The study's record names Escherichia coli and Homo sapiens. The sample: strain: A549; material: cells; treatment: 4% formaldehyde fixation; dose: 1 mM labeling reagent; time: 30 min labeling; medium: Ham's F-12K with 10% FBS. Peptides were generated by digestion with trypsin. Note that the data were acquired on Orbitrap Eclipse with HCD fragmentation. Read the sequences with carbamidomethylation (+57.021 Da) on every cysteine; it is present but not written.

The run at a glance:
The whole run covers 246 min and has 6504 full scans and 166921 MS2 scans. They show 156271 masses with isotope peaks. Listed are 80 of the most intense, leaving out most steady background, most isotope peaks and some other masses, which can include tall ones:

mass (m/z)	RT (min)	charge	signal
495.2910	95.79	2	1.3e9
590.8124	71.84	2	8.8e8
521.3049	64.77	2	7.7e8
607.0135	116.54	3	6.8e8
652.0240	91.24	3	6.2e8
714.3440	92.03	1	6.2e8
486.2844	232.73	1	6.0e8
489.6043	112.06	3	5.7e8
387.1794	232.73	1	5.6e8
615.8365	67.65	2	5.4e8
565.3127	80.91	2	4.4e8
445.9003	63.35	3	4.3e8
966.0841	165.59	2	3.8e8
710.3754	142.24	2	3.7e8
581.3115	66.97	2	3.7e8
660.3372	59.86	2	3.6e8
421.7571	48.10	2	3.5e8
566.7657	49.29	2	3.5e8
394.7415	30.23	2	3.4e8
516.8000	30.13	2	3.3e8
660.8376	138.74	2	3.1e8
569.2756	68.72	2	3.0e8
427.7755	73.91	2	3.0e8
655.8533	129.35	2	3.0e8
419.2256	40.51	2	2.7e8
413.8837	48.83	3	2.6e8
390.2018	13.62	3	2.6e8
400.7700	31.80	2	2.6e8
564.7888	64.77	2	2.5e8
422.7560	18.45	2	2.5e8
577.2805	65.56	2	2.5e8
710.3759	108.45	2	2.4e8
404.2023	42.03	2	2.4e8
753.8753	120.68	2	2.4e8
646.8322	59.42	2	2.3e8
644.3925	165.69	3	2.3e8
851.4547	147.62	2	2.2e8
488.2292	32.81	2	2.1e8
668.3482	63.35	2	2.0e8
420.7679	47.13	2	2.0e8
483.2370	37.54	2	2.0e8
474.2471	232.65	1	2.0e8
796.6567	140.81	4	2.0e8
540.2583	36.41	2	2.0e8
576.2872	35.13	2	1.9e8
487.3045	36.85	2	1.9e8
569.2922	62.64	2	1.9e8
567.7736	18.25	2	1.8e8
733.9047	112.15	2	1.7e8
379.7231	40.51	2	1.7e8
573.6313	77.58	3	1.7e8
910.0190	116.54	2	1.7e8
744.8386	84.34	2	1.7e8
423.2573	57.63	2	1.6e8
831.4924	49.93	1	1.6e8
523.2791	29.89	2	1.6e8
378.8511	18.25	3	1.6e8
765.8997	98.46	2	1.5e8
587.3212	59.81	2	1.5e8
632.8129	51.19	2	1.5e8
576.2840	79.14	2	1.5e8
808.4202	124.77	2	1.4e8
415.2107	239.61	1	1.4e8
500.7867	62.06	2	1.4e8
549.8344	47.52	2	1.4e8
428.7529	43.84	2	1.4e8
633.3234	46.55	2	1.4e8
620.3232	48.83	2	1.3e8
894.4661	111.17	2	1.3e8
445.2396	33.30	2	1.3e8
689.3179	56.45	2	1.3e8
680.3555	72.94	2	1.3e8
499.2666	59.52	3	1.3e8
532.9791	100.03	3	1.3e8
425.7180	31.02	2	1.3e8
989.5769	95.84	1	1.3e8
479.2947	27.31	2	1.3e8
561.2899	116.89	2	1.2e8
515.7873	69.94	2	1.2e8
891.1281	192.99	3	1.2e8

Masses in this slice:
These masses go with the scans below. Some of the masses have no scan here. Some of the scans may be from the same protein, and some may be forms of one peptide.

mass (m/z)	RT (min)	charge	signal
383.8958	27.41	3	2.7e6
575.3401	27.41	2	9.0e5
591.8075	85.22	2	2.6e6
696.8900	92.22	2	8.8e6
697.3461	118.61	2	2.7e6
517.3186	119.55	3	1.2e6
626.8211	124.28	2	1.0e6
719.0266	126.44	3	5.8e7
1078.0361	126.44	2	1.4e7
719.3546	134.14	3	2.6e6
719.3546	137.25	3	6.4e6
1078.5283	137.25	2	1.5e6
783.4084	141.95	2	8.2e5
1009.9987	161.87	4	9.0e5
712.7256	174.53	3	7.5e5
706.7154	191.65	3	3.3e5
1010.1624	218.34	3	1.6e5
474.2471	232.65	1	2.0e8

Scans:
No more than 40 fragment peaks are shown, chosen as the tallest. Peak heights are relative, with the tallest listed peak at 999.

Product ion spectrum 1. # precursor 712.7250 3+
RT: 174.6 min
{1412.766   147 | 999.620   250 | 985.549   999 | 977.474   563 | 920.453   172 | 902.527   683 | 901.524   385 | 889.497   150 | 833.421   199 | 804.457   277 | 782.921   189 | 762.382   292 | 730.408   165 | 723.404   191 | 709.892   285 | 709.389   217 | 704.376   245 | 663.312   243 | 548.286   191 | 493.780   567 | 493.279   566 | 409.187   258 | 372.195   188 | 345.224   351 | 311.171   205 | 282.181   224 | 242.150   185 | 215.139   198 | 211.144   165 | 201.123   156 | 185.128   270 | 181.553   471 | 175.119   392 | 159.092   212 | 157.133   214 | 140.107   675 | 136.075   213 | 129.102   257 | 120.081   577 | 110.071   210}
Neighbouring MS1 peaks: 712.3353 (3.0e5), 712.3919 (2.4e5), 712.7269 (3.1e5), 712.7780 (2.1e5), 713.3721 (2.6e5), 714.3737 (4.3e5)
Peptide call: IAVEPVNPSELPK[Propionyl]MLDGLR isolated at M+2
How sure: toss-up, 40%
Fragment matches: 157.133 is a2 | 175.119 is y1 | 185.128 is b2 | 311.171 is int PVN | 345.224 is y3 | 493.279 is y8^2 | 493.780 is y8^2 isotope | 704.376 is y6 | 723.404 is b7 | 985.549 is y8 | 1412.766 is b13-18

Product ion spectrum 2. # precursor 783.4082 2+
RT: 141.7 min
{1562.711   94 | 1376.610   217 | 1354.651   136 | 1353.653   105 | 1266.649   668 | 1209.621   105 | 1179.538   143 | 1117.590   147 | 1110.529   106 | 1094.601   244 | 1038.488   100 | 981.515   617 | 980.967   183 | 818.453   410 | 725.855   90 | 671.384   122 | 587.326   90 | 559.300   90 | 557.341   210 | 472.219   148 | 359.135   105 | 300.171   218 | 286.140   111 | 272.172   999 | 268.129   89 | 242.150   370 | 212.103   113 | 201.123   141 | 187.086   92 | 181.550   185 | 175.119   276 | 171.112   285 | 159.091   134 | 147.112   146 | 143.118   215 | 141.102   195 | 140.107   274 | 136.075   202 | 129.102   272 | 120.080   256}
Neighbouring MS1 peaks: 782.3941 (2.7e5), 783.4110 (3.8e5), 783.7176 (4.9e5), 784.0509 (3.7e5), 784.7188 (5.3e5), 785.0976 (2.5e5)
Peptide call: LWGDIYFNPK[Propionyl]TR
How sure: very likely, 90%
Fragment matches: 120.080 is F immonium | 136.075 is Y immonium | 159.091 is W immonium | 175.119 is y1 | 212.103 is int NP | 286.140 is int GDI | 300.171 is b2 | 359.135 is int WGD | 472.219 is b4 | 557.341 is y4 | 671.384 is y5 | 818.453 is y6 | 981.515 is y7 | 1094.601 is y8 | 1209.621 is y9 | 1266.649 is y10

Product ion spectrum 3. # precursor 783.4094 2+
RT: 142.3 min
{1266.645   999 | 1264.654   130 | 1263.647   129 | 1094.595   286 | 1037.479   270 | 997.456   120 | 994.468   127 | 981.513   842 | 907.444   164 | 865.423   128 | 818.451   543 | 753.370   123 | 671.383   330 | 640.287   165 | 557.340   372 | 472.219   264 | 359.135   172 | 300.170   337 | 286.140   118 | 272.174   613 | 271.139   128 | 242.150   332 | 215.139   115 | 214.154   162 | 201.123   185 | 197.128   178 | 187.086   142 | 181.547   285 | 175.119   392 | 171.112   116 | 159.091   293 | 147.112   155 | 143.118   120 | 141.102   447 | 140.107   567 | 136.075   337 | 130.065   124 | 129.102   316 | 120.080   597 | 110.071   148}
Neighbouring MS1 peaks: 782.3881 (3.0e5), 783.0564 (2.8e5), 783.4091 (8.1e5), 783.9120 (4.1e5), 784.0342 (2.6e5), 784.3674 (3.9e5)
The same precursor as scan 2. The peaks in common include that scan's b4, y1, y4, y5, y6, y7, y8 and y10.
Peptide call: LWGDIYFNPK[Propionyl]TR
How sure: very likely, 90%
Fragment matches: 120.080 is F immonium | 136.075 is Y immonium | 159.091 is W immonium | 175.119 is y1 | 272.174 is a2 | 286.140 is int GDI | 300.170 is b2 | 359.135 is int WGD | 472.219 is b4 | 557.340 is y4 | 671.383 is y5 | 818.451 is y6 | 981.513 is y7 | 1094.595 is y8 | 1266.645 is y10

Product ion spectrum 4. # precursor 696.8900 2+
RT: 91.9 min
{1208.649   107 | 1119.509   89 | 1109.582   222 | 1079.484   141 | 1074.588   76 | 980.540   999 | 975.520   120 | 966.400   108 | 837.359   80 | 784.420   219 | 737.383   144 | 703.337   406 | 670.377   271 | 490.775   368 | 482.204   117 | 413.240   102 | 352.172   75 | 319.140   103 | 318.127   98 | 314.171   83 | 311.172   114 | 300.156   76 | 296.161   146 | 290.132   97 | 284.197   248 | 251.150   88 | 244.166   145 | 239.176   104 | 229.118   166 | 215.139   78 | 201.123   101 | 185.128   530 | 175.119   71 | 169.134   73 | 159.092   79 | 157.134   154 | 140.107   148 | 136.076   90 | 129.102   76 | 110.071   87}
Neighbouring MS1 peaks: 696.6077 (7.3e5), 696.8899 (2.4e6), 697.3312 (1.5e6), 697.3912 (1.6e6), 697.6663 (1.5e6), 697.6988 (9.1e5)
Peptide call: IAVEPVNPSELPK
How sure: near certain, 99%
Fragment matches: 129.102 is y1-18 | 157.134 is a2 | 185.128 is b2 | 201.123 is int VE-28 | 229.118 is int VE | 244.166 is y2 | 284.197 is b3 | 300.156 is int AVE | 311.172 is int PVN | 413.240 is b4 | 490.775 is y9^2 | 670.377 is y6 | 784.420 is y7 | 980.540 is y9 | 1109.582 is y10 | 1208.649 is y11

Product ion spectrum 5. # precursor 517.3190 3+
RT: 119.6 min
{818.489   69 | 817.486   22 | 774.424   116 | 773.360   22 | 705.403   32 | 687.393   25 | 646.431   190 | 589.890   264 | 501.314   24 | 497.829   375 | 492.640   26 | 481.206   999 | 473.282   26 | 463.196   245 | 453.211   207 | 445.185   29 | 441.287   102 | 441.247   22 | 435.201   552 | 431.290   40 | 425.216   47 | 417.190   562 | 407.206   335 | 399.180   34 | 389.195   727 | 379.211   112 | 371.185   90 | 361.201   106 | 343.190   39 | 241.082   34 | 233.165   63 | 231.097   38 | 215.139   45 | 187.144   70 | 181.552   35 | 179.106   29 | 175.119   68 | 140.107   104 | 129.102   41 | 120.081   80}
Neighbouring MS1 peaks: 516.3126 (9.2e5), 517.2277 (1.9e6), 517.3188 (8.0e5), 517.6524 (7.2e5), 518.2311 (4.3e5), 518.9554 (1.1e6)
Peptide call: EELK[Propionyl]LNIRPLLR
How sure: toss-up, 40%
Fragment matches: 175.119 is y1 | 231.097 is a2 | 241.082 is b2-18 | 431.290 is y10^3 | 441.287 is y7^2 | 497.829 is y8^2 | 589.890 is y9^2 | 646.431 is y10^2

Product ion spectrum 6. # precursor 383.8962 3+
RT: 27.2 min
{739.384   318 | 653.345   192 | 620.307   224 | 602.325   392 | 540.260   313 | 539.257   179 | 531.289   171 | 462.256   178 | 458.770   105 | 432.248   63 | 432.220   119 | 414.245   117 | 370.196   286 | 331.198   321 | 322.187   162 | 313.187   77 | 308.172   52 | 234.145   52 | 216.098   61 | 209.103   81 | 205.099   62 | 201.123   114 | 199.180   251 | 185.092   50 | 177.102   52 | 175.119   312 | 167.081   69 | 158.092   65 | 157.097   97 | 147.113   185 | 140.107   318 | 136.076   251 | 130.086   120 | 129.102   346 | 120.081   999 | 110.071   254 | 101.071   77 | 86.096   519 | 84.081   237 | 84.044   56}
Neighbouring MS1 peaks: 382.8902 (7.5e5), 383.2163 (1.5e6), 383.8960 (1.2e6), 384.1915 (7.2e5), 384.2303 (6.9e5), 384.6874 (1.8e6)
Peptide call: LIK[Propionyl]HAVQER
How sure: very likely, 90%
Fragment matches: 84.044 is E-18 immonium | 86.096 is L/I immonium | 101.071 is Q immonium | 110.071 is H immonium | 158.092 is y1-17 | 175.119 is y1 | 199.180 is a2 | 308.172 is int HAV | 370.196 is y6^2 | 432.220 is y3 | 462.256 is y7^2 | 531.289 is y4 | 602.325 is y5 | 739.384 is y6

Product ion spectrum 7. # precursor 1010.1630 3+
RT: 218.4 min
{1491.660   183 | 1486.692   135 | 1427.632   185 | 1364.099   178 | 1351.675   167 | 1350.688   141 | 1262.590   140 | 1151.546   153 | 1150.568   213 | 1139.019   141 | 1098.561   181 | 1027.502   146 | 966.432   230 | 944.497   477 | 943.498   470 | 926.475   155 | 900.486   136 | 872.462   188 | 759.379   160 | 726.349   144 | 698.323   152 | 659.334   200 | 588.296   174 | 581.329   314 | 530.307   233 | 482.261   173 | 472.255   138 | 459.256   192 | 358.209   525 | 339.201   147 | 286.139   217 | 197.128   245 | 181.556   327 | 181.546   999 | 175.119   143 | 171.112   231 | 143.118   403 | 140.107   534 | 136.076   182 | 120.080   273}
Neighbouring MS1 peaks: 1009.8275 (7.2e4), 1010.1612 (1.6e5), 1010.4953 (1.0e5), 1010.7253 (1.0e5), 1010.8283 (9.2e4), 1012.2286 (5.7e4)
Peptide call: VADPVVTFCETVVETSSLKCFAETPNK
How sure: very likely, 90%
Fragment matches: 120.080 is F immonium | 143.118 is a2 | 171.112 is b2 | 286.139 is b3 | 358.209 is y3 | 459.256 is y4 | 482.261 is b5 | 581.329 is b6 | 588.296 is y5 | 659.334 is y6 | 966.432 is y8

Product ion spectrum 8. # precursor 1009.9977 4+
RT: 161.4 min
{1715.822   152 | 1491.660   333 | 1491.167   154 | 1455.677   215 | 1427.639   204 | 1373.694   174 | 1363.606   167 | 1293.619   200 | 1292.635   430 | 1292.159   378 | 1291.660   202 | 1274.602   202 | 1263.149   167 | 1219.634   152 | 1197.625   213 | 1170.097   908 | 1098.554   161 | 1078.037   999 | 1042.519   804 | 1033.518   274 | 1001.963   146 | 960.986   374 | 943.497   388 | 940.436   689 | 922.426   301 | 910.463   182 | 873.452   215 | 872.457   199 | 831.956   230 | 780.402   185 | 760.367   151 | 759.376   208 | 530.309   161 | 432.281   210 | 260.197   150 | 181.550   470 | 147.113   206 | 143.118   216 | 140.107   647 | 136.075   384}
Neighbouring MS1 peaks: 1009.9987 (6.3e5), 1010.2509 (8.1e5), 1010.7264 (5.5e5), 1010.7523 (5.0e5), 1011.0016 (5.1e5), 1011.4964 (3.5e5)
Peptide call: LSLEGDHSTPPSAYGSVK[Propionyl]AYTNFDAERDALNIETAIK
How sure: toss-up, 40%
Fragment matches: 136.075 is Y immonium | 147.113 is y1 | 260.197 is y2 | 432.281 is y4 | 780.402 is y20^3 | 910.463 is y16^2 | 922.426 is b9-18 | 940.436 is b9 | 960.986 is y17^2 | 1033.518 is y18-18^2 | 1042.519 is y18^2 | 1078.037 is y19^2 | 1170.097 is y20^2 | 1219.634 is y21^2 | 1263.149 is y22^2 | 1274.602 is b13-18 | 1291.660 is y23^2 | 1292.159 is y23^2 isotope | 1455.677 is b14

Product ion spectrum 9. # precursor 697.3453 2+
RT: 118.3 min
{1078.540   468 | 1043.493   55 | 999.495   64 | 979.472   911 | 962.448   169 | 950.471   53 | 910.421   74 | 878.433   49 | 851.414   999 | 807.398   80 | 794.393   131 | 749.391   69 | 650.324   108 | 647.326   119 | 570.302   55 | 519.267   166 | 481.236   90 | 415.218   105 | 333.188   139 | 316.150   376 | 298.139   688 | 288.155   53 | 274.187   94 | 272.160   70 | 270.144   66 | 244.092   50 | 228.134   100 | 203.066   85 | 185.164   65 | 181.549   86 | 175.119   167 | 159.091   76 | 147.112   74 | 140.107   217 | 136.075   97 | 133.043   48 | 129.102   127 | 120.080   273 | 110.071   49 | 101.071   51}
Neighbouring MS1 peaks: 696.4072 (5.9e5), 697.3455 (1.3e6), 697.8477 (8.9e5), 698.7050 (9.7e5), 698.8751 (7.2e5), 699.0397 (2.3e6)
Peptide call: DSIVQGFQWGTR
How sure: near certain, 99%
Fragment matches: 101.071 is Q immonium | 120.080 is F immonium | 159.091 is W immonium | 175.119 is y1 | 203.066 is b2 | 228.134 is int VQ | 288.155 is a3 | 298.139 is b3-18 | 316.150 is b3 | 333.188 is y3 | 415.218 is b4 | 481.236 is y8-18^2 | 519.267 is y4 | 647.326 is y5 | 794.393 is y6 | 851.414 is y7 | 962.448 is y8-17 | 979.472 is y8 | 1043.493 is b9-18 | 1078.540 is y9

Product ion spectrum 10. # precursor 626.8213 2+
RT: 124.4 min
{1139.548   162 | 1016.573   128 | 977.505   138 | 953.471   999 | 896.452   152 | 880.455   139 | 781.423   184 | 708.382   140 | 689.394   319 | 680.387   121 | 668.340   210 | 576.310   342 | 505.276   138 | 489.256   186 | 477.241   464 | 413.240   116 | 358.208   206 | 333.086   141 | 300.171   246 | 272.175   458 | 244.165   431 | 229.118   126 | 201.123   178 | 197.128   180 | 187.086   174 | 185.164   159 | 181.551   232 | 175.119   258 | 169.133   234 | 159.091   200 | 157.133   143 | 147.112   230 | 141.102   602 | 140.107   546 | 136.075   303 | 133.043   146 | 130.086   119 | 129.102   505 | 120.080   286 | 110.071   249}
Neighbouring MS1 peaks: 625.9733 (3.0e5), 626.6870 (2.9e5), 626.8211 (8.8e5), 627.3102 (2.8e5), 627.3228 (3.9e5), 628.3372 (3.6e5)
Against scan 2, this peptide measures about 313.17 Da lighter. Recurring here: that scan's b2. Moved by the same mass: scan 2's y4 to 244.165 (y2 here), y5 to 358.208 (y3 here), y6 to 505.276 (y4 here), y7 to 668.340 (y5 here), y8 to 781.423 (y6 here).
Peptide call: LWGDIYFNPK
How sure: near certain, 99%
Fragment matches: 120.080 is F immonium | 129.102 is y1-18 | 130.086 is y1-17 | 136.075 is Y immonium | 147.112 is y1 | 159.091 is W immonium | 201.123 is int DI-28 | 229.118 is int DI | 244.165 is y2 | 272.175 is a2 | 300.171 is b2 | 358.208 is y3 | 477.241 is y8^2 | 505.276 is y4 | 668.340 is y5 | 781.423 is y6 | 896.452 is y7 | 953.471 is y8 | 1139.548 is y9

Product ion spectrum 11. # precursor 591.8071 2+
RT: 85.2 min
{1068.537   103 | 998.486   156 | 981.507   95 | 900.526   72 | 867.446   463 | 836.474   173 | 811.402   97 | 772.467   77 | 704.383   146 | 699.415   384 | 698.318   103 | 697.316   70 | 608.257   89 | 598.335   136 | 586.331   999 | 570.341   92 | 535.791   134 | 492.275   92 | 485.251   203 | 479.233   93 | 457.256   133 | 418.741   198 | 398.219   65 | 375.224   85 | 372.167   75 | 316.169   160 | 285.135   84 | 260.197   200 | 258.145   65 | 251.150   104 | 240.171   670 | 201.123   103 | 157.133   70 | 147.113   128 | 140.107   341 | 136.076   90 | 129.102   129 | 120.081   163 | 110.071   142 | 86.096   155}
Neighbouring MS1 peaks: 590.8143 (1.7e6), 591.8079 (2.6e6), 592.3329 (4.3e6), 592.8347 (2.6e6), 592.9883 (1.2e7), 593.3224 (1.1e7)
Peptide call: K[Propionyl]MYSEIDIK
How sure: very likely, 90%
Fragment matches: 86.096 is L/I immonium | 129.102 is y1-18 | 136.076 is Y immonium | 147.113 is y1 | 157.133 is a1 | 260.197 is y2 | 316.169 is b2 | 375.224 is y3 | 479.233 is b3 | 704.383 is y6 | 867.446 is y7 | 998.486 is y8

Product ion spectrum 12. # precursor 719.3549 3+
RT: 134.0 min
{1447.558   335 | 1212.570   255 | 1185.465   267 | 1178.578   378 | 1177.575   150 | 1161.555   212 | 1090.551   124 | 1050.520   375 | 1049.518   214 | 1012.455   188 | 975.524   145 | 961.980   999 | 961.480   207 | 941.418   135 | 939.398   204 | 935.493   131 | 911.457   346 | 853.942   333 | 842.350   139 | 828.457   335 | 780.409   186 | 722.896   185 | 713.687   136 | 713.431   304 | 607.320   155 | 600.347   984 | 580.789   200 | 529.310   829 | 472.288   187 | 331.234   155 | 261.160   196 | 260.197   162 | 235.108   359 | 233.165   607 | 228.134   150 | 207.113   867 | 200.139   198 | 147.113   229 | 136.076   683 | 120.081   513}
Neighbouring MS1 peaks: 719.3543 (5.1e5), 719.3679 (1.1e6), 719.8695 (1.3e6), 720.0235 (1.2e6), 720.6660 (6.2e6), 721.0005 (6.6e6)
Peptide call: AYTNFDAERDALN[Deamidated]IETAIK
How sure: toss-up, 40%
Fragment matches: 120.081 is F immonium | 136.076 is Y immonium | 147.113 is y1 | 207.113 is a2 | 235.108 is b2 | 260.197 is y2 | 331.234 is y3 | 713.687 is parent-17^3 | 853.942 is y15^2 | 961.480 is y17^2

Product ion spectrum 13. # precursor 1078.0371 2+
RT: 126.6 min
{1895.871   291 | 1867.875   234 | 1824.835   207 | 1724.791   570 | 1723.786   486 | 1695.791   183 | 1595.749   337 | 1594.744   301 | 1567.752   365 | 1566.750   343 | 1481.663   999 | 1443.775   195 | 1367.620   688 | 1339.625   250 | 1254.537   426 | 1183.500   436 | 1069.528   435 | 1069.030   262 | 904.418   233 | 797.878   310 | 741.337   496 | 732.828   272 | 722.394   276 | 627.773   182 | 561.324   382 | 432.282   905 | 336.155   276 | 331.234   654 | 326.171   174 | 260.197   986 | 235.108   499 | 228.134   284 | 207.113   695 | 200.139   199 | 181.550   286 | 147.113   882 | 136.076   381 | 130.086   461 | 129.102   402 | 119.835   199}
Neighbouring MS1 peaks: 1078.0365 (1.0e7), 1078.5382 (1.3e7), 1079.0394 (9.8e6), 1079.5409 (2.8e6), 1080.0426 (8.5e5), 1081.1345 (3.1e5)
Peptide call: AYTNFDAERDALNIETAIK
How sure: near certain, 99%
Fragment matches: 129.102 is y1-18 | 130.086 is y1-17 | 136.076 is Y immonium | 147.113 is y1 | 200.139 is int LN-28 | 207.113 is a2 | 228.134 is int LN | 235.108 is b2 | 260.197 is y2 | 331.234 is y3 | 336.155 is b3 | 432.282 is y4 | 561.324 is y5 | 627.773 is b11^2 | 722.394 is y13^2 | 732.828 is b13-17^2 | 741.337 is b13^2 | 797.878 is b14^2 | 1069.030 is parent-18^2 | 1069.528 is parent-17^2 | 1183.500 is b10 | 1254.537 is b11 | 1339.625 is a12 | 1367.620 is b12 | 1443.775 is y13 | 1481.663 is b13 | 1566.750 is a14 | 1567.752 is a14 isotope | 1594.744 is b14 | 1595.749 is b14 isotope | 1695.791 is a15 | 1723.786 is b15 | 1724.791 is b15 isotope | 1824.835 is b16 | 1867.875 is a17 | 1895.871 is b17

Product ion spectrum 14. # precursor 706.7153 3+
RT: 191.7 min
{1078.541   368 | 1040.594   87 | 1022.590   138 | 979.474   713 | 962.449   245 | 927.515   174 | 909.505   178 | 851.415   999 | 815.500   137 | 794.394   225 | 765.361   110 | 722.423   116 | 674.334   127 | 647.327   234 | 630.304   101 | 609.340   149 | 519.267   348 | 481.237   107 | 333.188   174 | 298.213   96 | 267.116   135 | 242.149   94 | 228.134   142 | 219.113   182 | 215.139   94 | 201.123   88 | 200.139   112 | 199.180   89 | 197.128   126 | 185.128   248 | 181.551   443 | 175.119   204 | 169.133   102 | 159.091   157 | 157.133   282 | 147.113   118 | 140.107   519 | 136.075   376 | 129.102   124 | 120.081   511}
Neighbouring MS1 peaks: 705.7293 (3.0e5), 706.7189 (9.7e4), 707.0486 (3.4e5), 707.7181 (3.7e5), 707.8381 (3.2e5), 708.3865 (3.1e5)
Relative to scan 9, the neutral mass is about 724.45 Da heavier. Shared peaks include that scan's y1, y3, y4, y5, y6, y7, y8 and y9. Shifted by that mass: scan 9's b2 to 927.515 (b9 here), b3 to 1040.594 (b10 here).
Peptide call: ALLGSVK[Propionyl]DSIVQGFQWGTR
How sure: very likely, 85%
Fragment matches: 120.081 is F immonium | 157.133 is a2 | 159.091 is W immonium | 175.119 is y1 | 185.128 is b2 | 200.139 is int VQ-28 | 201.123 is int SI | 228.134 is int VQ | 298.213 is b3 | 333.188 is y3 | 481.237 is y8-18^2 | 519.267 is y4 | 630.304 is y5-17 | 647.327 is y5 | 794.394 is y6 | 851.415 is y7 | 909.505 is b9-18 | 927.515 is b9 | 962.449 is y8-17 | 979.474 is y8 | 1022.590 is b10-18 | 1040.594 is b10 | 1078.541 is y9

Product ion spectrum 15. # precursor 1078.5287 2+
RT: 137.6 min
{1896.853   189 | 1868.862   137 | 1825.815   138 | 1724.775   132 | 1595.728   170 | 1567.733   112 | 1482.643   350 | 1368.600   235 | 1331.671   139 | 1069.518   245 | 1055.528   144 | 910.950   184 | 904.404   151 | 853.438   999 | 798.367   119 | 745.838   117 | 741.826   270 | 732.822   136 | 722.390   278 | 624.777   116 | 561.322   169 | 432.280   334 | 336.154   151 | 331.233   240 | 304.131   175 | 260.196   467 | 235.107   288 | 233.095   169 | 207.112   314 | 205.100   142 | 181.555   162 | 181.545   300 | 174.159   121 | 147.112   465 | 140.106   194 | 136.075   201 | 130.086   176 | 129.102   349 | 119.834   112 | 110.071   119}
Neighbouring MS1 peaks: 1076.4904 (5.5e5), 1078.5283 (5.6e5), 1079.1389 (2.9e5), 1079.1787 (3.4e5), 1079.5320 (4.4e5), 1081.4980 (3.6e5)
Relative to scan 13, the neutral mass is about 0.98 Da heavier. Recurring here: scan 13's b2, b3, y1, y2, y3, y4, y5 and y13^2. Moved by the same mass, divided by the ion's charge: that scan's b12 to 1368.600, b13 to 1482.643, b13^2 to 741.826, b14 to 1595.728, b14^2 to 798.367.
Peptide call: AYTN[Deamidated]FDAERDALNIETAIK
How sure: near certain, 99%
Fragment matches: 129.102 is y1-18 | 130.086 is y1-17 | 136.075 is Y immonium | 147.112 is y1 | 207.112 is a2 | 235.107 is b2 | 260.196 is y2 | 331.233 is y3 | 336.154 is b3 | 432.280 is y4 | 561.322 is y5 | 722.390 is y13^2 | 732.822 is b13-18^2 | 741.826 is b13^2 | 798.367 is b14^2 | 853.438 is y15^2 | 904.404 is b16-18^2 | 910.950 is y16^2 | 1069.518 is parent-18^2 | 1368.600 is b12 | 1482.643 is b13 | 1567.733 is a14 | 1595.728 is b14 | 1724.775 is b15 | 1825.815 is b16 | 1868.862 is a17 | 1896.853 is b17

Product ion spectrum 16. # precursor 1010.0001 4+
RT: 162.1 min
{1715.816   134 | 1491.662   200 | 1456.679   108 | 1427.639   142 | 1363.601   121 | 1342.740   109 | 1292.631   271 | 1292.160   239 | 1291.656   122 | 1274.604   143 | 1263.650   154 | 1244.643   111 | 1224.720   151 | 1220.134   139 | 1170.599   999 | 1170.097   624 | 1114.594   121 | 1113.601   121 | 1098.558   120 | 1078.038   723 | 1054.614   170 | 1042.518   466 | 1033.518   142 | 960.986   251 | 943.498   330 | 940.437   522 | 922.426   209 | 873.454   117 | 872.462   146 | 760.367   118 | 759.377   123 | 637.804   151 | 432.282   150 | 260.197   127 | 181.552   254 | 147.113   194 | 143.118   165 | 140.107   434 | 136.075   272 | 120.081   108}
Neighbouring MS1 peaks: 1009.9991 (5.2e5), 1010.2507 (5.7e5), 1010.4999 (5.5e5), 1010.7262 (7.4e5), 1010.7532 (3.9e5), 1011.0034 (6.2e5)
Peptide call: LSLEGDHSTPPSAYGSVK[Propionyl]AYTNFDAERDALNIETAIK
How sure: toss-up, 40%
Fragment matches: 120.081 is F immonium | 136.075 is Y immonium | 147.113 is y1 | 260.197 is y2 | 432.282 is y4 | 637.804 is b13-18^2 | 922.426 is b9-18 | 940.437 is b9 | 960.986 is y17^2 | 1033.518 is y18-18^2 | 1042.518 is y18^2 | 1078.038 is y19^2 | 1170.097 is y20^2 | 1170.599 is y20^2 isotope | 1274.604 is b13-18 | 1291.656 is y23^2 | 1292.160 is y23^2 isotope

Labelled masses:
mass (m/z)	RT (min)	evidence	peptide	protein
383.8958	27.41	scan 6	LIK[Propionyl]HAVQER	EFTUD2
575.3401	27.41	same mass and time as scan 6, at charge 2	LIK[Propionyl]HAVQER	EFTUD2
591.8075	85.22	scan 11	K[Propionyl]MYSEIDIK	EFTUD2
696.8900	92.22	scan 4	IAVEPVNPSELPK	EFTUD2
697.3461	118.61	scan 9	DSIVQGFQWGTR	EFTUD2
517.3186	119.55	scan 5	EELK[Propionyl]LNIRPLLR (only a guess)	EFTUD2, if the peptide is right
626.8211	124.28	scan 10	LWGDIYFNPK	EFTUD2
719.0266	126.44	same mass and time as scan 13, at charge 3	AYTNFDAERDALNIETAIK	ANXA2 (or a close relative)
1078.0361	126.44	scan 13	AYTNFDAERDALNIETAIK	ANXA2 (or a close relative)
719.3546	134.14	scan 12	AYTNFDAERDALN[Deamidated]IETAIK (only a guess)	ANXA2 (or a close relative), if the peptide is right
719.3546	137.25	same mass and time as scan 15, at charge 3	AYTN[Deamidated]FDAERDALNIETAIK	ANXA2 (or a close relative)
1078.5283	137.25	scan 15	AYTN[Deamidated]FDAERDALNIETAIK	ANXA2 (or a close relative)
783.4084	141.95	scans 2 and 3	LWGDIYFNPK[Propionyl]TR	EFTUD2
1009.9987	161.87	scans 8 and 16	LSLEGDHSTPPSAYGSVK[Propionyl]AYTNFDAERDALNIETAIK (only a guess)	ANXA2 (or a close relative), if the peptide is right
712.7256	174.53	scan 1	IAVEPVNPSELPK[Propionyl]MLDGLR isolated at M+2 (only a guess)	EFTUD2, if the peptide is right
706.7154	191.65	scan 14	ALLGSVK[Propionyl]DSIVQGFQWGTR	EFTUD2
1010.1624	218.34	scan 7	VADPVVTFCETVVETSSLKCFAETPNK	EFTUD2
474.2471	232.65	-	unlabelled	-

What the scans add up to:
- Scans 2, 3, 4, 6, 7, 9, 10, 11 and 14: 8 peptides of 116 kDa U5 small nuclear ribonucleoprotein component (EFTUD2, Q15029). These scans cover residues 242-250, 343-354, 590-602, 646-681 and 757-775 of its 972 residues. Scans 1 and 5 may belong here too.